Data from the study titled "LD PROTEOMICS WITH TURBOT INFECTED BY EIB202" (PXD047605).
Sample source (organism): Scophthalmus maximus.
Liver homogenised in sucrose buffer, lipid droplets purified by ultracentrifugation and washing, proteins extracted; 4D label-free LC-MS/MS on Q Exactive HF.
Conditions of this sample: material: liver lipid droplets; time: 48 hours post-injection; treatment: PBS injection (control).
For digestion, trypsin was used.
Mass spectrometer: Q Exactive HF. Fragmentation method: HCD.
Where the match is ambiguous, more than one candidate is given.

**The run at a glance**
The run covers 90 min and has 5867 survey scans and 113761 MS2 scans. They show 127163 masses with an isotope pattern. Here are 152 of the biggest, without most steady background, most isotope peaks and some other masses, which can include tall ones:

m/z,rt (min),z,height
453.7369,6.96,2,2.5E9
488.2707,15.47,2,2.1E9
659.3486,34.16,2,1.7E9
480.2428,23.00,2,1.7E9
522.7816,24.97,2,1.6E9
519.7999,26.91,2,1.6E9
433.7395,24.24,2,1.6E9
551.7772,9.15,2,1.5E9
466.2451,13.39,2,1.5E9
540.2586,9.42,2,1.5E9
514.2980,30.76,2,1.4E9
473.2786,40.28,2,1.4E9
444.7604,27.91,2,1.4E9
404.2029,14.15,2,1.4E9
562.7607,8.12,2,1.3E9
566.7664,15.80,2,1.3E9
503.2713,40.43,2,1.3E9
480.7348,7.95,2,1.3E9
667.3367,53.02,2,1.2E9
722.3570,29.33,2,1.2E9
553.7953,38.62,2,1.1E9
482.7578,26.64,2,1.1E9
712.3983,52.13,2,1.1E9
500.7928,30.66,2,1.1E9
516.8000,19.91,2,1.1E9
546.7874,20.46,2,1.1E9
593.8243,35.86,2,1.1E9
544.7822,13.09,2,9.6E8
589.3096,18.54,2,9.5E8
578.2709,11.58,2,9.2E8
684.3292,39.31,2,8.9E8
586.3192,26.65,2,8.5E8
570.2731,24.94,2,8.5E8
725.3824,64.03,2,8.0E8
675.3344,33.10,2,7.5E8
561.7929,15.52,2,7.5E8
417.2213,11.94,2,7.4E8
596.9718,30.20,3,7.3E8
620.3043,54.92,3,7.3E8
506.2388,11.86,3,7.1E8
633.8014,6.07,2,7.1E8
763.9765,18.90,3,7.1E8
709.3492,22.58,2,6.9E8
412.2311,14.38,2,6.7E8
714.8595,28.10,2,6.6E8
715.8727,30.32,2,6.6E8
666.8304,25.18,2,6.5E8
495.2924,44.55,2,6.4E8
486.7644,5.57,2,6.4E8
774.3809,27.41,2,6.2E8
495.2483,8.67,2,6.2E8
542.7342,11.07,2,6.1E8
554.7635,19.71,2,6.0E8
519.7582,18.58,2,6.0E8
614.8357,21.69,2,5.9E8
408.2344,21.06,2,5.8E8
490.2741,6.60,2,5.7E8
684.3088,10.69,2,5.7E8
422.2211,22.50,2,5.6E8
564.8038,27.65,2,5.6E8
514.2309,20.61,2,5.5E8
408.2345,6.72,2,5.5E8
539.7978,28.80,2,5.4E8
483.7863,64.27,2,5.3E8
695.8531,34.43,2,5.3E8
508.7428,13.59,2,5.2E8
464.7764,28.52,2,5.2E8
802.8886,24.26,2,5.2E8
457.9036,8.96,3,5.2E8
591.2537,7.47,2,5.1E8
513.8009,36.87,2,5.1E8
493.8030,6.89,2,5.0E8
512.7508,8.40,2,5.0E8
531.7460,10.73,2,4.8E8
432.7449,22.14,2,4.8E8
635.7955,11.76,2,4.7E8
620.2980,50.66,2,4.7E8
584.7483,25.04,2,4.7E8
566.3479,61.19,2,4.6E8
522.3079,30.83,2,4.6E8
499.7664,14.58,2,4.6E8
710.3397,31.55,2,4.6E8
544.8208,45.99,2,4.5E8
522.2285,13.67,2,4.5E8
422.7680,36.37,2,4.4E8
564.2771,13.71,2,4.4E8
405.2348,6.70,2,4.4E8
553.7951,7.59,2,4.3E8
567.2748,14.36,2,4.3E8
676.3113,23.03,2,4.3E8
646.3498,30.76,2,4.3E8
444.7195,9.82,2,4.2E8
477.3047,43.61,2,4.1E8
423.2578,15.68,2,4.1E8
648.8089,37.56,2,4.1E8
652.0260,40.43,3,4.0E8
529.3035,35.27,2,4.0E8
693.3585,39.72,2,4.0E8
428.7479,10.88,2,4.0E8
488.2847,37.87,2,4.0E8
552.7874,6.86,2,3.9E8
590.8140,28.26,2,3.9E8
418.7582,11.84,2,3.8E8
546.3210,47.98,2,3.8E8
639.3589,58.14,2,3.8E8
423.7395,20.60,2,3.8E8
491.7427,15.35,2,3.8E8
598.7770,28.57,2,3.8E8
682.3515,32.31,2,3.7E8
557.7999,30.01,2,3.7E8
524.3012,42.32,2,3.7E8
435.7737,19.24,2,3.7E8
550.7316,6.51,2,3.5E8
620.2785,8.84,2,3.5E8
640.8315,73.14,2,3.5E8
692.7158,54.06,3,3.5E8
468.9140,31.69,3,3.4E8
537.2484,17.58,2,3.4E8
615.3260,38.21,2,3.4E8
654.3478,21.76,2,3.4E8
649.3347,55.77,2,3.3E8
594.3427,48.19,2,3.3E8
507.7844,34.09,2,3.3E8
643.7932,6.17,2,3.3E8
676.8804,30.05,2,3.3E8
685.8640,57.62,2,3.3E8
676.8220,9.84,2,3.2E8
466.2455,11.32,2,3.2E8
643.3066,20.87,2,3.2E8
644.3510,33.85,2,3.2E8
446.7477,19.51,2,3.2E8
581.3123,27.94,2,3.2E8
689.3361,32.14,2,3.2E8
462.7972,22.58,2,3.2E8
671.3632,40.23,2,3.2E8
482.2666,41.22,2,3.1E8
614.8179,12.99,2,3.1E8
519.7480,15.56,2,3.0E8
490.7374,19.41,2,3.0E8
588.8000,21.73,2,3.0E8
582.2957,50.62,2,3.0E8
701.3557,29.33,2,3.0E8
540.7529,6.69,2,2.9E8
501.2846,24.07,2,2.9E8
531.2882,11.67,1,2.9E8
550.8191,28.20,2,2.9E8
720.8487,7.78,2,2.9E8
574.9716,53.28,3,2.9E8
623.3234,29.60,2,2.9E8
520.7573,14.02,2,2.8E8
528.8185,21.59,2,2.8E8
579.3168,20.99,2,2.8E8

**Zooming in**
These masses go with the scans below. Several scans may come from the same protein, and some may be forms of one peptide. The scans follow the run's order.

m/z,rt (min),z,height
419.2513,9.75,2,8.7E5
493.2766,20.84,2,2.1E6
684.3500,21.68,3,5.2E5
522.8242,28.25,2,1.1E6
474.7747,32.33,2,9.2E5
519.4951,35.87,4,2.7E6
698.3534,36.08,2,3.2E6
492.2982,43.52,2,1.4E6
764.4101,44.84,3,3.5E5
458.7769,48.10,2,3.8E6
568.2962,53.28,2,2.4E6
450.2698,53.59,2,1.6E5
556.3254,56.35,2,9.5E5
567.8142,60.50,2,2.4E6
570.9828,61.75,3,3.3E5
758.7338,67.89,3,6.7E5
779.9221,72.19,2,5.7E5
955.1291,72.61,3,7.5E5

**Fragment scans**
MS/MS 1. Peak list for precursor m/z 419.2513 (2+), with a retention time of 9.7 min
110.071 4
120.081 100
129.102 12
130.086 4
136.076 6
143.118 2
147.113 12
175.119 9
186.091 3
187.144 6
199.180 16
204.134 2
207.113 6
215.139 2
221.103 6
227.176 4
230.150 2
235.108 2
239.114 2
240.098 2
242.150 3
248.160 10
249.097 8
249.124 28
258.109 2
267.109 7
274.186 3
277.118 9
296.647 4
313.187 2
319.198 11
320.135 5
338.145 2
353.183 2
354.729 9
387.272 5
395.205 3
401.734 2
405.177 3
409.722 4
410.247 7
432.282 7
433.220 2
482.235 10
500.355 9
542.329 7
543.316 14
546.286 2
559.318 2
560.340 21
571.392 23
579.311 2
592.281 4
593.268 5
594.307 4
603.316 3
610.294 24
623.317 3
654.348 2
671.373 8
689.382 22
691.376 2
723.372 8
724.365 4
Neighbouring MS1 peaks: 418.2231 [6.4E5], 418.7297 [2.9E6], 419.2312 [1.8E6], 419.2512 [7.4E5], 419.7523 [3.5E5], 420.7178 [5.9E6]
First choice: EHALLVR
Assignment confidence: 99%
Alternatives: none in contention
Ions assigned: immonium H = 110.071, y1 = 175.119, a2 = 239.114, b2-H2O = 249.097, b2 = 267.109, y2 = 274.186, b3-H2O = 320.135, b3 = 338.145, y6++ = 354.729, y3 = 387.272, precursor-H2O++ = 410.247, b4-H2O = 433.220, y4 = 500.355, y5 = 571.392

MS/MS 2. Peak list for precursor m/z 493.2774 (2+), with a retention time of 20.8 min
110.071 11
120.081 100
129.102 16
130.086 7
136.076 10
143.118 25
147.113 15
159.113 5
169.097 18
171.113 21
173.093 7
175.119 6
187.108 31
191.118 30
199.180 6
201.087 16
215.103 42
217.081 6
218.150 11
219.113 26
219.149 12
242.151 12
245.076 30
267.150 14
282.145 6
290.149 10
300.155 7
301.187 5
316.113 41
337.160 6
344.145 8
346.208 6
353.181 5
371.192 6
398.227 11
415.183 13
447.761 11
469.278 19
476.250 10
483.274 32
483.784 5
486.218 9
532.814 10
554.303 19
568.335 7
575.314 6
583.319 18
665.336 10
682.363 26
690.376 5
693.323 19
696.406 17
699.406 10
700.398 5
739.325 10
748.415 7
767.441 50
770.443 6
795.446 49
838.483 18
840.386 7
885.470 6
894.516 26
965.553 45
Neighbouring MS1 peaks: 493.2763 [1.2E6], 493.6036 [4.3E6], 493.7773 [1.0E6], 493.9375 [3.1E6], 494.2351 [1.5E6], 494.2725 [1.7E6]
First choice: FAALNPAGPK
Assignment confidence: 99%
Alternatives: none in contention
Ions assigned: immonium F = 120.081, y1-H2O = 129.102, y1-NH3 = 130.086, y1 = 147.113, a2 = 191.118, b2 = 219.113, b3 = 290.149, y3 = 301.187, y5 = 469.278, y6 = 583.319, y7 = 696.406, y8 = 767.441, y9 = 838.483

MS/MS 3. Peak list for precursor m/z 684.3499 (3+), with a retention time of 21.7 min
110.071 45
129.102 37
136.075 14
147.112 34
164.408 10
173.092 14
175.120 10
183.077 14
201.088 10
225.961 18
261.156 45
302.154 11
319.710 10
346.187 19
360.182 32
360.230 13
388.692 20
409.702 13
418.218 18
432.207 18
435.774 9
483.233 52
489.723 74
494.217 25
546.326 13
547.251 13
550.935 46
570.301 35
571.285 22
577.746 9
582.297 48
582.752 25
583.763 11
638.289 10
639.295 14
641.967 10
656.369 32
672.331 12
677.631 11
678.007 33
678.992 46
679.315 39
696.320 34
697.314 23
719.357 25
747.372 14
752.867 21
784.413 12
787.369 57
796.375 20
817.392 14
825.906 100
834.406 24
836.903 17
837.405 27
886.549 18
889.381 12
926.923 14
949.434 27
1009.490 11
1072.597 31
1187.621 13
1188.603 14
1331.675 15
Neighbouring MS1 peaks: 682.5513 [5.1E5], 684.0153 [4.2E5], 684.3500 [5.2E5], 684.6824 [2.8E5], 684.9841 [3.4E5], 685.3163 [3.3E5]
First choice: NRPDVHGSN[Deamidated]GEINLSVVNK via the M+1 peak
Assignment confidence: 90%
Alternatives: none in contention
Ions assigned: immonium H = 110.071, y1-H2O = 129.102, y1 = 147.112, y2 = 261.156, b6++ = 360.182, b7++ = 388.692, b8++ = 432.207, b4 = 483.233, b9++ = 489.723, y5 = 546.326, b5 = 582.297, b11++ = 582.752, b12++ = 639.295, precursor-H2O+++ = 678.007, b13++ = 696.320, b6 = 719.357, b14++ = 752.867, y15++ = 784.413, b15-H2O++ = 787.369, b15++ = 796.375, b16-H2O++ = 836.903, b16-NH3++ = 837.405, y10 = 1072.597, y11 = 1187.621, y13 = 1331.675

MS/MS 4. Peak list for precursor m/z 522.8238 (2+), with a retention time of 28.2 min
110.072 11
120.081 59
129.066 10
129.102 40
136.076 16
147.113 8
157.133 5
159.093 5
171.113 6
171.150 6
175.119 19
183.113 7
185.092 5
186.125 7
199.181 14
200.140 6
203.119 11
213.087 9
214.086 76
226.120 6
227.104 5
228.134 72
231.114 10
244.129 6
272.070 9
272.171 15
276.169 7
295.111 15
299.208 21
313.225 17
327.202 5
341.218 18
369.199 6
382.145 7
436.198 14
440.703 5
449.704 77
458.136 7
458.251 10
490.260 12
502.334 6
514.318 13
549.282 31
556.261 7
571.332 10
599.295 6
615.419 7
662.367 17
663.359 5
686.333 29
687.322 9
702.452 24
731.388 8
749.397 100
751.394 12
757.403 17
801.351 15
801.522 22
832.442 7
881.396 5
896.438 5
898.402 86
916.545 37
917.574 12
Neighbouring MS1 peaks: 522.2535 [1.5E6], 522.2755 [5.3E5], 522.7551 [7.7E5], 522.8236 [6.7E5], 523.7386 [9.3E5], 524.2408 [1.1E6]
First choice: KDVSLTLLR
Assignment confidence: 90%
Alternatives: none in contention
Ions assigned: y1 = 175.119, b2-H2O = 226.120, b2-NH3 = 227.104, b2 = 244.129, y5-H2O++ = 299.208, y4 = 502.334, y5 = 615.419, y6 = 702.452, y7 = 801.522, y8 = 916.545
Another precursor seems to contribute: FM[Oxidation]SILC[Carbamidomethyl]TR [z=2] - y2 = 276.169, b2 = 295.111, b3 = 382.145, y3 = 436.198, y4 = 549.282, y5 = 662.367, y6 = 749.397, y7 = 896.438

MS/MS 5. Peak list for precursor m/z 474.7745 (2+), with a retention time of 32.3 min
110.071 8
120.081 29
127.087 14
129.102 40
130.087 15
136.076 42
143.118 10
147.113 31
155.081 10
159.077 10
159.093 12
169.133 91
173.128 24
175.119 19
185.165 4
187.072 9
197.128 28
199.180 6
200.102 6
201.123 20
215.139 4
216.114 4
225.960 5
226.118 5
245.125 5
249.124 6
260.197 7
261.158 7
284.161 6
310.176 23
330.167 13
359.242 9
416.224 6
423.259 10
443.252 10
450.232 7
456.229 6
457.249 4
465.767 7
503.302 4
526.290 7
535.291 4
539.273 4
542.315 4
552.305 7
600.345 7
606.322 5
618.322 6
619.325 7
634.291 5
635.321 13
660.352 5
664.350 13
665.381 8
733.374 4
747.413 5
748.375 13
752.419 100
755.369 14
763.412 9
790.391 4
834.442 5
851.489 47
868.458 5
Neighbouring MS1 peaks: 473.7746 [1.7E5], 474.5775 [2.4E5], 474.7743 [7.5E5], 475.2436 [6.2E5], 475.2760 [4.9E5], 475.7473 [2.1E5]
First choice: PVSLELYK
Assignment confidence: 99%
Alternatives: none in contention
Ions assigned: y1-H2O = 129.102, y1-NH3 = 130.087, immonium Y = 136.076, y1 = 147.113, a2 = 169.133, int. SL-CO = 173.128, b2 = 197.128, int. SL = 201.123, b3 = 284.161, y2 = 310.176, int. SLE = 330.167, y3 = 423.259, int. SLEL = 443.252, precursor-H2O++ = 465.767, b5 = 526.290, y4 = 552.305, y5 = 665.381, y6 = 752.419, y7 = 851.489

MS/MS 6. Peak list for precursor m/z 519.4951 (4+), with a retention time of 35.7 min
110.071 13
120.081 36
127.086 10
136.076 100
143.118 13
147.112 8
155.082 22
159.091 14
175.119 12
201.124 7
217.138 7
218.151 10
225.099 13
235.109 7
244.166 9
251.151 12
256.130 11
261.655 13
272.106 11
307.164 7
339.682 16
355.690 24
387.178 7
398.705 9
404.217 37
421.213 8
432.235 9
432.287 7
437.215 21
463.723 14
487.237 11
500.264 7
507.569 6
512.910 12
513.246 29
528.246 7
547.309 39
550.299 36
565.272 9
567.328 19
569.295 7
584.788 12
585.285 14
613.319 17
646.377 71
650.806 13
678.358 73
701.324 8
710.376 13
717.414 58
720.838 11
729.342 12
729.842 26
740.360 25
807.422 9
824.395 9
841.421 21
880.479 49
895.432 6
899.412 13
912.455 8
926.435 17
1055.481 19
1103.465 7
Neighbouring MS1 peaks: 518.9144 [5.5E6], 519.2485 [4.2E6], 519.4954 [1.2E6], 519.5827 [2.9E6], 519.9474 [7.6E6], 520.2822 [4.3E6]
First choice: EPVFHYSGM[Oxidation]GFPPPGHFR
Assignment confidence: 90%
Alternatives: none in contention
Ions assigned: immonium H = 110.071, immonium F = 120.081, immonium Y = 136.076, y1 = 175.119, y5++ = 307.164, y6++ = 355.690, b6++ = 387.178, y7++ = 404.217, y17++++ = 487.237, y5 = 613.319, y6 = 710.376, y7 = 807.422, b8-H2O = 899.412, b10-H2O = 1103.465

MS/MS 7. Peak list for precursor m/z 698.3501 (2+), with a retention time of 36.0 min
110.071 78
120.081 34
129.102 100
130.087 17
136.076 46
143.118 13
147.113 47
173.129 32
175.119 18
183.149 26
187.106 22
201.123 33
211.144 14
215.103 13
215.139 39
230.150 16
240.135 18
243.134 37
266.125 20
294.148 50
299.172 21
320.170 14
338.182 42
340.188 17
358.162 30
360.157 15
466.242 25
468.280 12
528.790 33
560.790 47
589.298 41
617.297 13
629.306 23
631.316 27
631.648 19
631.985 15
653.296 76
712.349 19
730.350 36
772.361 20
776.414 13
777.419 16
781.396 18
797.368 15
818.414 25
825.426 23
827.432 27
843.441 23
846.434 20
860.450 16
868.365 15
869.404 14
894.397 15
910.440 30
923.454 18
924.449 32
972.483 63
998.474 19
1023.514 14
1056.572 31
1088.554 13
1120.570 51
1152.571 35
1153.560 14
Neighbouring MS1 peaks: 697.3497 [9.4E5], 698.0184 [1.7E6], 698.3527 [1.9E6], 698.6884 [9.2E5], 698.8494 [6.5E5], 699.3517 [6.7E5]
First choice: DVYSLANNPQFK
Assignment confidence: 90%
Alternatives: none in contention
Ions assigned: immonium F = 120.081, y1-H2O = 129.102, y1-NH3 = 130.087, immonium Y = 136.076, y1 = 147.113, a2 = 187.106, b2 = 215.103, b3-H2O = 360.157, b6-H2O = 631.316, y6-NH3 = 730.350, y7 = 818.414
Another precursor seems to contribute: SLHQYTLEPLEKPFDM[Oxidation]K [z=3] - b2 = 201.123, y2 = 294.148, b3 = 338.182, b4 = 466.242, b5 = 629.306, y5 = 653.296, y6 = 781.396, b7 = 843.441, y7 = 910.440, b8 = 972.483, y8 = 1023.514, y9 = 1120.570

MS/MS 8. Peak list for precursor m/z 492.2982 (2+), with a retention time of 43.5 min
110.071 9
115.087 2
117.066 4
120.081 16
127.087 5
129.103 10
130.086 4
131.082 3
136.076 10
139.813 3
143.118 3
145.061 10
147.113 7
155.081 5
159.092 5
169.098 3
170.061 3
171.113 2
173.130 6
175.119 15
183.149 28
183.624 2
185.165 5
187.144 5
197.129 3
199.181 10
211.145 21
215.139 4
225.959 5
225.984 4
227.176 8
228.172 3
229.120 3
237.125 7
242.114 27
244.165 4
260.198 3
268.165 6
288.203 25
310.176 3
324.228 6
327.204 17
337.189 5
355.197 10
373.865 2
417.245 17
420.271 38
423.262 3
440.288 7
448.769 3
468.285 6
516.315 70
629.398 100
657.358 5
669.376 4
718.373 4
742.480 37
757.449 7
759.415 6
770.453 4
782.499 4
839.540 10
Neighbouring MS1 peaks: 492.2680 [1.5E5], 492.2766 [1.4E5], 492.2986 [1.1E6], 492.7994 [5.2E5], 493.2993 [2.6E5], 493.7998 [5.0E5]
First choice: SGPLLVELR
Assignment confidence: 99%
Alternatives: none in contention
Ions assigned: a2 = 117.066, int. GP-CO = 127.087, b2 = 145.061, int. GP = 155.081, y1 = 175.119, int. PL-CO = 183.149, int. LL-CO = 199.181, int. PL = 211.145, int. LL = 227.176, int. VE = 229.120, b3 = 242.114, int. GPL = 268.165, y2 = 288.203, int. PLL = 324.228, a4 = 327.204, b4-H2O = 337.189, b4 = 355.197, y3 = 417.245, y7++ = 420.271, a5 = 440.288, b5 = 468.285, y4 = 516.315, y5 = 629.398, y6 = 742.480, y7 = 839.540

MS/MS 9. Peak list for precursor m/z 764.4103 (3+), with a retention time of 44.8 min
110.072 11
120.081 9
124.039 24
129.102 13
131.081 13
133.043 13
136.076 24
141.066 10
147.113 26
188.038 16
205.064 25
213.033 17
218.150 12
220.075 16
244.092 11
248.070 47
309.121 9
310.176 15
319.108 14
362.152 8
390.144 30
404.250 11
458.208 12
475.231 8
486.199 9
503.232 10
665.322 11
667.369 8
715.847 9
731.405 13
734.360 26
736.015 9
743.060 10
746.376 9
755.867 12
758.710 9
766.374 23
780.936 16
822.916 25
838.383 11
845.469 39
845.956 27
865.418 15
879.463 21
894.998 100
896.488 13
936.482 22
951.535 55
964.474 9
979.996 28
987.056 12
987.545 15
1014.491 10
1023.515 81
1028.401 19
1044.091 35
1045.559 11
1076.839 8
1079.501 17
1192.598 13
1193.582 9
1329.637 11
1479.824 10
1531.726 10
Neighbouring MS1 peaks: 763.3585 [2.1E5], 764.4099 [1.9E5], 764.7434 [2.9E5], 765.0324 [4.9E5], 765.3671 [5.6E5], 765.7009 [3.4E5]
First choice: GM[Oxidation]NAIVEVQTQRPVSLELYK
Assignment confidence: 99%
Alternatives: none in contention
Ions assigned: y1-H2O = 129.102, immonium Y = 136.076, b2-CH4SO = 141.066, y1 = 147.113, b2 = 205.064, y2 = 310.176, b3 = 319.108, a4 = 362.152, b4 = 390.144, a5 = 475.231, b5-NH3 = 486.199, b5 = 503.232, y11++ = 667.369, y12++ = 731.405, y13++ = 780.936, y14++ = 845.469, y15++ = 894.998, y16++ = 951.535, y17++ = 987.056, y18++ = 1044.091

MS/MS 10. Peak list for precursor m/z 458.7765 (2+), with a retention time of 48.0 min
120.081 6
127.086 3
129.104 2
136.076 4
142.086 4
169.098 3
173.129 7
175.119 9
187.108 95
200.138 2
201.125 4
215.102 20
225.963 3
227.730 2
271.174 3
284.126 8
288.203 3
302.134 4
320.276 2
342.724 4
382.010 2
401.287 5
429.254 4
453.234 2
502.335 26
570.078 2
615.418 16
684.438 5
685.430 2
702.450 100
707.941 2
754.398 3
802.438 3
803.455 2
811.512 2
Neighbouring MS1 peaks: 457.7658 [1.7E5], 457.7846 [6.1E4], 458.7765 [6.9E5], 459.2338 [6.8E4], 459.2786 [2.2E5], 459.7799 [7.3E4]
Relative to scan 4, the neutral mass is about 128.09 Da lighter. Recurring here: scan 4's y1, y4, y5 and y6.
First choice: DVSLTLLR
Assignment confidence: 99%
Alternatives: none in contention
Ions assigned: int. SL-CO = 173.129, y1 = 175.119, a2 = 187.108, int. SL = 201.125, b2 = 215.102, y2-NH3 = 271.174, b3-H2O = 284.126, y2 = 288.203, b3 = 302.134, y6-H2O++ = 342.724, y3 = 401.287, y4 = 502.335, y5 = 615.418, y6-H2O = 684.438, y6-NH3 = 685.430, y6 = 702.450

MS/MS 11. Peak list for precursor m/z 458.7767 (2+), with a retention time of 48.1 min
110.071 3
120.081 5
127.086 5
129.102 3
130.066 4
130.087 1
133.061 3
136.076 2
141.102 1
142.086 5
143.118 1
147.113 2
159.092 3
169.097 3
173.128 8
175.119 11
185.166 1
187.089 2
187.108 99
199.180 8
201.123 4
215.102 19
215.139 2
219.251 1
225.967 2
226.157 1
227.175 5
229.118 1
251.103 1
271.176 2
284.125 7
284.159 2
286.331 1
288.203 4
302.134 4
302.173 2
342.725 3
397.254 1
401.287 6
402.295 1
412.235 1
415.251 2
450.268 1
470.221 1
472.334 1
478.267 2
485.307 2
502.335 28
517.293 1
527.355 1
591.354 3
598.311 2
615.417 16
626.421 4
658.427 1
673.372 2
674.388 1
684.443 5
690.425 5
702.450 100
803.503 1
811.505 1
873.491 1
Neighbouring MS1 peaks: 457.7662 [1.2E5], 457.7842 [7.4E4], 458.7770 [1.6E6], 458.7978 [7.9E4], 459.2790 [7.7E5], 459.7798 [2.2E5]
The same precursor as scan 10 and at about the same time. Recurring here: that scan's b2, b3, y1, y2, y3, y4, y5 and y6.
First choice: DVSLTLLR
Assignment confidence: 99%
Alternatives: none in contention
Ions assigned: int. SL-CO = 173.128, y1 = 175.119, a2 = 187.108, int. SL = 201.123, b2 = 215.102, int. LT = 215.139, y2-NH3 = 271.176, b3-H2O = 284.125, int. SLT-H2O = 284.159, y2 = 288.203, b3 = 302.134, int. SLT = 302.173, y6-H2O++ = 342.725, y3 = 401.287, precursor-NH3++ = 450.268, y4-NH3 = 485.307, y4 = 502.335, y5 = 615.417, y6-H2O = 684.443, y6 = 702.450
Another precursor seems to contribute: ILVLAM[Oxidation]LK [z=2] - y1 = 147.113, b2 = 227.175, y4 = 478.267, y5 = 591.354, y6 = 690.425, y7 = 803.503

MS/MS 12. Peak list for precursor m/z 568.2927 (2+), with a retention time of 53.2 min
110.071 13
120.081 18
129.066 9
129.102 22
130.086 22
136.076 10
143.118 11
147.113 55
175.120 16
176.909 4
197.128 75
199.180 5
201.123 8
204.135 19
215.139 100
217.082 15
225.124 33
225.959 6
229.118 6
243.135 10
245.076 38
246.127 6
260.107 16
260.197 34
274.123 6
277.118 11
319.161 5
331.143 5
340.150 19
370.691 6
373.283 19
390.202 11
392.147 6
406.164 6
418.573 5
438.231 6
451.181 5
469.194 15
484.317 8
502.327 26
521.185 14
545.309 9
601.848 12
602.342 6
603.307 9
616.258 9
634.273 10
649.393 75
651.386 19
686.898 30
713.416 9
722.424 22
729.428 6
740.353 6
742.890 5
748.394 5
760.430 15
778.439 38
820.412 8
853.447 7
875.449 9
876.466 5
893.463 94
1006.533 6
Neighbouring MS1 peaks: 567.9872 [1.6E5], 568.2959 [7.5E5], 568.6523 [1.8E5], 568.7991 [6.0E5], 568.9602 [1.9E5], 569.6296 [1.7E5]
First choice: ELDEFELLK
Assignment confidence: 90%
Alternatives: none in contention
Ions assigned: immonium F = 120.081, y1-H2O = 129.102, y1-NH3 = 130.086, y1 = 147.113, int. LD-CO = 201.123, a2 = 215.139, int. DE-CO = 217.082, b2-H2O = 225.124, int. LD = 229.118, b2 = 243.135, int. DE = 245.076, y2 = 260.197, int. EF = 277.118, b3-H2O = 340.150, y3 = 373.283, int. FEL = 390.202, int. DEF = 392.147, int. EFE = 406.164, y7-H2O++ = 438.231, b4-H2O = 469.194, y4-H2O = 484.317, y4 = 502.327, int. DEFE = 521.185, b5-H2O = 616.258, b5 = 634.273, y5 = 649.393, y6-H2O = 760.430, y6 = 778.439, y7-H2O = 875.449, y7 = 893.463, y8 = 1006.533

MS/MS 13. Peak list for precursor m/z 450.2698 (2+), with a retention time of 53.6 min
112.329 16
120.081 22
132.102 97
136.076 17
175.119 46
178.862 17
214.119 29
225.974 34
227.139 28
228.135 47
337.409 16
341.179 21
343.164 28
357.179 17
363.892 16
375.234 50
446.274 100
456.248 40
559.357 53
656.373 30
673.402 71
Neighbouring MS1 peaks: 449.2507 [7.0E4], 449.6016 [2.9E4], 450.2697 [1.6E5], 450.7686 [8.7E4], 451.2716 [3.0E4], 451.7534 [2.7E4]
First choice: [Acetyl]-ALNIASIR
Assignment confidence: 99%
Alternatives: none in contention
Ions assigned: y1 = 175.119, b2 = 227.139, int. LN = 228.135, b3 = 341.179, y3 = 375.234, y4 = 446.274, y5 = 559.357, y6-NH3 = 656.373, y6 = 673.402

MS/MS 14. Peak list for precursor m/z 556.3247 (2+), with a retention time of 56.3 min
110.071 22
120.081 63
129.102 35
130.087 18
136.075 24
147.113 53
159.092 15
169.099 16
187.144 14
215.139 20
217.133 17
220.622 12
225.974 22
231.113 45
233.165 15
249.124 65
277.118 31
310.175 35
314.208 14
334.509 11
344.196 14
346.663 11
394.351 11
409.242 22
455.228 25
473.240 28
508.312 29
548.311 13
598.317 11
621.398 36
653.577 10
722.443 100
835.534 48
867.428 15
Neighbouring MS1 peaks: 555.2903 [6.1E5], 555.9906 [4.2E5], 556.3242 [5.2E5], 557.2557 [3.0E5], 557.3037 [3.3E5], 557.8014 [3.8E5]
First choice: EFITLVVYK
Assignment confidence: 99%
Alternatives: none in contention
Ions assigned: immonium F = 120.081, y1-H2O = 129.102, y1-NH3 = 130.087, immonium Y = 136.075, y1 = 147.113, int. IT-CO = 187.144, int. IT = 215.139, a2 = 249.124, b2 = 277.118, y2 = 310.175, int. TLV = 314.208, y3 = 409.242, b4-H2O = 473.240, y4 = 508.312, y5 = 621.398, y6 = 722.443, y7 = 835.534

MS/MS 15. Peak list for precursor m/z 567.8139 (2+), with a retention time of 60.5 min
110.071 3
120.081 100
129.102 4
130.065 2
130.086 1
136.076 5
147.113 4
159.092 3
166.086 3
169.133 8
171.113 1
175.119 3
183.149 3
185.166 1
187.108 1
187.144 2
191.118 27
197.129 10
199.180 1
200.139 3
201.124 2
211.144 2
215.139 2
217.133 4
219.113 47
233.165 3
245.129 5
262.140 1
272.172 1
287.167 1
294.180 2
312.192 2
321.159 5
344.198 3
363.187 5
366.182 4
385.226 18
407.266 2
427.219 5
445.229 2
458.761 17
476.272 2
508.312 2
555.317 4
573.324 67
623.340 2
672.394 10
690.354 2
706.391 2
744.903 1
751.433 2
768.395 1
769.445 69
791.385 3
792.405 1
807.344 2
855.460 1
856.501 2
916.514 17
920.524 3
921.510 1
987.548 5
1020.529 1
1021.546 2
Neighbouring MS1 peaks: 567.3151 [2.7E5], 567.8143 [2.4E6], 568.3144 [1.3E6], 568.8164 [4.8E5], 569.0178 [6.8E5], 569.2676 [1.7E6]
First choice: FAFPVPLTDK
Assignment confidence: 99%
Alternatives: none in contention
Ions assigned: immonium F = 120.081, y1-H2O = 129.102, y1-NH3 = 130.086, y1 = 147.113, int. PV-CO = 169.133, int. PL-CO = 183.149, int. LT-CO = 187.144, a2 = 191.118, int. PV = 197.129, int. PL = 211.144, int. LT = 215.139, int. FP-CO = 217.133, b2 = 219.113, int. FP = 245.129, y2 = 262.140, y5++ = 287.167, int. PVP = 294.180, int. PLT = 312.192, int. FPV = 344.198, y3 = 363.187, b3 = 366.182, y7++ = 385.226, int. PVPL = 407.266, int. PLTD = 427.219, y8++ = 458.761, y4 = 476.272, int. PVPLT = 508.312, y5-H2O = 555.317, y5 = 573.324, int. PVPLTD = 623.340, y6 = 672.394, y7-H2O = 751.433, y7 = 769.445, y8 = 916.514, y9 = 987.548

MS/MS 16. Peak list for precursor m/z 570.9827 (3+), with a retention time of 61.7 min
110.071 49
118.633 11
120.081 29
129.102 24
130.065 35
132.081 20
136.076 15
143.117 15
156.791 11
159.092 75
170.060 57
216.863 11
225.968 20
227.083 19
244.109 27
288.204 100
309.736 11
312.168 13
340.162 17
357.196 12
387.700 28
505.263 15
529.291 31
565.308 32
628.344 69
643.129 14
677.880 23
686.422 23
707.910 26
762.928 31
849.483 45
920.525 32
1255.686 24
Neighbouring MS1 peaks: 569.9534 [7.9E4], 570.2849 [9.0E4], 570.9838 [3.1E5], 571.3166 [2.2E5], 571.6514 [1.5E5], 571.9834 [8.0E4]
First choice: WGLVPTHAYAVLDIR
Assignment confidence: 99%
Alternatives: none in contention
Ions assigned: immonium H = 110.071, immonium Y = 136.076, immonium W = 159.092, b2 = 244.109, y2 = 288.204, b3 = 357.196, y9++ = 529.291, precursor-NH3+++ = 565.308, y11++ = 628.344, y12++ = 677.880, y6 = 686.422, y14++ = 762.928, y7 = 849.483, y8 = 920.525, y11 = 1255.686

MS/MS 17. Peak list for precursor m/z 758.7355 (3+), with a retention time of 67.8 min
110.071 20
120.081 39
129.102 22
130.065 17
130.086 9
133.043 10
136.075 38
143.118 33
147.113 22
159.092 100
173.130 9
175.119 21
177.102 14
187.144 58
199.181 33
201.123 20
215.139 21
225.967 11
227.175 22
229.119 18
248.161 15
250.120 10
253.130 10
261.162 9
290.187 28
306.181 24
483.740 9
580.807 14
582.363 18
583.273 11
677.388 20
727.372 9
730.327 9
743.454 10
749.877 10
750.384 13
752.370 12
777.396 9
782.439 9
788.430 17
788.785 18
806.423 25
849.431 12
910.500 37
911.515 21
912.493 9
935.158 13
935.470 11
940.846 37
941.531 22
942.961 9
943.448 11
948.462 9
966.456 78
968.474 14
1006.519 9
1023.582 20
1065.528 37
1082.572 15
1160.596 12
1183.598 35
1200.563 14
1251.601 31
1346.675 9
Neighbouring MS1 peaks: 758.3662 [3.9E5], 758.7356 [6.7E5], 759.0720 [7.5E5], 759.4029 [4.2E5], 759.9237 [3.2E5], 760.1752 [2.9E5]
First choice: LIQQVAQEIWVC[Carbamidomethyl]ESQTITK
Assignment confidence: 99%
Alternatives: none in contention
Ions assigned: y1-H2O = 129.102, y1-NH3 = 130.086, immonium C(cam) = 133.043, y1 = 147.113, immonium W = 159.092, a2 = 199.181, b2 = 227.175, y2 = 248.161, y8++ = 483.740, b5 = 582.363, y6 = 677.388, y7 = 806.423, b8 = 910.500, y8 = 966.456, b9 = 1023.582, y9 = 1065.528, y10 = 1251.601, y11-H2O = 1346.675

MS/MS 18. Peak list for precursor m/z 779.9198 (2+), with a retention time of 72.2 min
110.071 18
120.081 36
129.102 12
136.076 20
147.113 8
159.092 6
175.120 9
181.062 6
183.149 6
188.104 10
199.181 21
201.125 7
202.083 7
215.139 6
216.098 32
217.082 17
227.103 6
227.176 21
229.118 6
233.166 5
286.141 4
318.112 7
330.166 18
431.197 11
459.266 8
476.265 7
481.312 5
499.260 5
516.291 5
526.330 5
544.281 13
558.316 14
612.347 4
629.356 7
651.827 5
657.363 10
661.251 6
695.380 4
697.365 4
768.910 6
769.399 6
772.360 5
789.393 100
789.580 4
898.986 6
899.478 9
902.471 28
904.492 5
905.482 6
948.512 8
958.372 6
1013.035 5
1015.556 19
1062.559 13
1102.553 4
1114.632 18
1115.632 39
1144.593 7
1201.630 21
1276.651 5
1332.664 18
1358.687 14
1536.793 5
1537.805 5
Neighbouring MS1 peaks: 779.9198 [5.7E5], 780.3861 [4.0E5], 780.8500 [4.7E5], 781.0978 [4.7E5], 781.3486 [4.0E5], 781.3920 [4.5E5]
First choice: LLMGELLPTDGMIR
Assignment confidence: 99%
Alternatives: none in contention
Ions assigned: y1 = 175.120, a2 = 199.181, b2 = 227.176, int. MGE = 318.112, int. LMGE = 431.197, y4 = 476.265, b5 = 544.281, b6 = 657.363, y7-NH3 = 772.360, y7 = 789.393, y8 = 902.471, y9 = 1015.556, y10 = 1144.593, y11 = 1201.630, y12 = 1332.664

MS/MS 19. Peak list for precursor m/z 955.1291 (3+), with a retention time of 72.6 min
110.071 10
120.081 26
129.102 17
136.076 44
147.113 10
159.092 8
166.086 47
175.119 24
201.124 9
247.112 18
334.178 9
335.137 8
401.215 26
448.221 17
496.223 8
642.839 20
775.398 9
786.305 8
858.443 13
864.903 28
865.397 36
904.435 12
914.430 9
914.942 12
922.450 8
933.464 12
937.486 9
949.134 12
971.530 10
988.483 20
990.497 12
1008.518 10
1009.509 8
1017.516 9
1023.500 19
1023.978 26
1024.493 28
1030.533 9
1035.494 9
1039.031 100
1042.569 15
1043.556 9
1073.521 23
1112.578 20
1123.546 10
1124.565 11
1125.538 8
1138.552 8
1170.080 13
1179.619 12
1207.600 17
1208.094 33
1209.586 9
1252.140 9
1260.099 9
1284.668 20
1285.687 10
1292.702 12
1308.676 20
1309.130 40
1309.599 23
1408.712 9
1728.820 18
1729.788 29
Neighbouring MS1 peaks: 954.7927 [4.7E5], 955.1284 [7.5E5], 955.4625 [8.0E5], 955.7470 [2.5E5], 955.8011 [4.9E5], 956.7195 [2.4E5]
First choice: VM[Oxidation]GGYDFPGSNSNIDLHALTGWIPER via the M+1 peak
Assignment confidence: 90%
Alternatives: none in contention
Ions assigned: immonium H = 110.071, immonium F = 120.081, immonium Y = 136.076, immonium W = 159.092, y1 = 175.119, b2 = 247.112, y3 = 401.215, b7 = 786.305, y7 = 858.443, y8 = 971.530, y18++ = 990.497, y19-NH3++ = 1030.533, y19++ = 1039.031, y9 = 1042.569, y20++ = 1112.578, y21++ = 1170.080, y10 = 1179.619, y11 = 1292.702

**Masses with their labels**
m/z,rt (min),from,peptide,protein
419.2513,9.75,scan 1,EHALLVR,HBS1-like protein (A0A6A4RT41)
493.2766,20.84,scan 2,FAALNPAGPK,Ig-like domain-containing protein (A0A6A4SSP3)
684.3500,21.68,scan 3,NRPDVHGSN[Deamidated]GEINLSVVNK via the M+1 peak,Ig-like domain-containing protein (A0A6A4SSP3)
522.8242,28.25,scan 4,KDVSLTLLR,Ig-like domain-containing protein (A0A6A4SSP3)
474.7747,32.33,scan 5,PVSLELYK,HBS1-like protein (A0A6A4RT41)
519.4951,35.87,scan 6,EPVFHYSGM[Oxidation]GFPPPGHFR,Ig-like domain-containing protein (A0A6A4SSP3)
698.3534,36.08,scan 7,DVYSLANNPQFK,CAPN7
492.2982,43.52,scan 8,SGPLLVELR,CAPN7
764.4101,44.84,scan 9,GM[Oxidation]NAIVEVQTQRPVSLELYK,HBS1-like protein (A0A6A4RT41)
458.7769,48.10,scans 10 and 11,DVSLTLLR,Ig-like domain-containing protein (A0A6A4SSP3)
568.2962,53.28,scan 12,ELDEFELLK,ABCF2
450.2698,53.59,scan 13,[Acetyl]-ALNIASIR,mbnl2
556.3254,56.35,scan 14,EFITLVVYK,CAPN7
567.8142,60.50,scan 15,FAFPVPLTDK,CAPN7
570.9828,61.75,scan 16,WGLVPTHAYAVLDIR,CAPN7
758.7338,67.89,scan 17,LIQQVAQEIWVC[Carbamidomethyl]ESQTITK,ABCF2
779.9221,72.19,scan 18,LLMGELLPTDGMIR,ABCF2
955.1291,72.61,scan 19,VM[Oxidation]GGYDFPGSNSNIDLHALTGWIPER via the M+1 peak,CAPN7

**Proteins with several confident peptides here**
- Scans 1, 5 and 9: 3 peptides of HBS1-like protein (F2P81_024099, A0A6A4RT41). These scans cover residues 556-562 and 806-825 of its 915 residues.
- Scans 2, 3, 4, 6, 10 and 11: 5 peptides of Ig-like domain-containing protein (F2P81_008700, A0A6A4SSP3). These scans cover residues 116-143, 155-163 and 307-325 of its 606 residues.
- Scans 7, 8, 14, 15, 16 and 19: 6 peptides of Calpain 7 (CAPN7, A0A8D3B1D1). These scans cover residues 248-257, 395-420, 465-479, 575-586, 617-625 and 737-745 of its 839 residues.
- Scans 12, 17 and 18: 3 peptides of ATP-binding cassette sub-family F member 2 (ABCF2, A0A8D3AZ85). These scans cover residues 54-62, 437-450 and 570-588 of its 612 residues.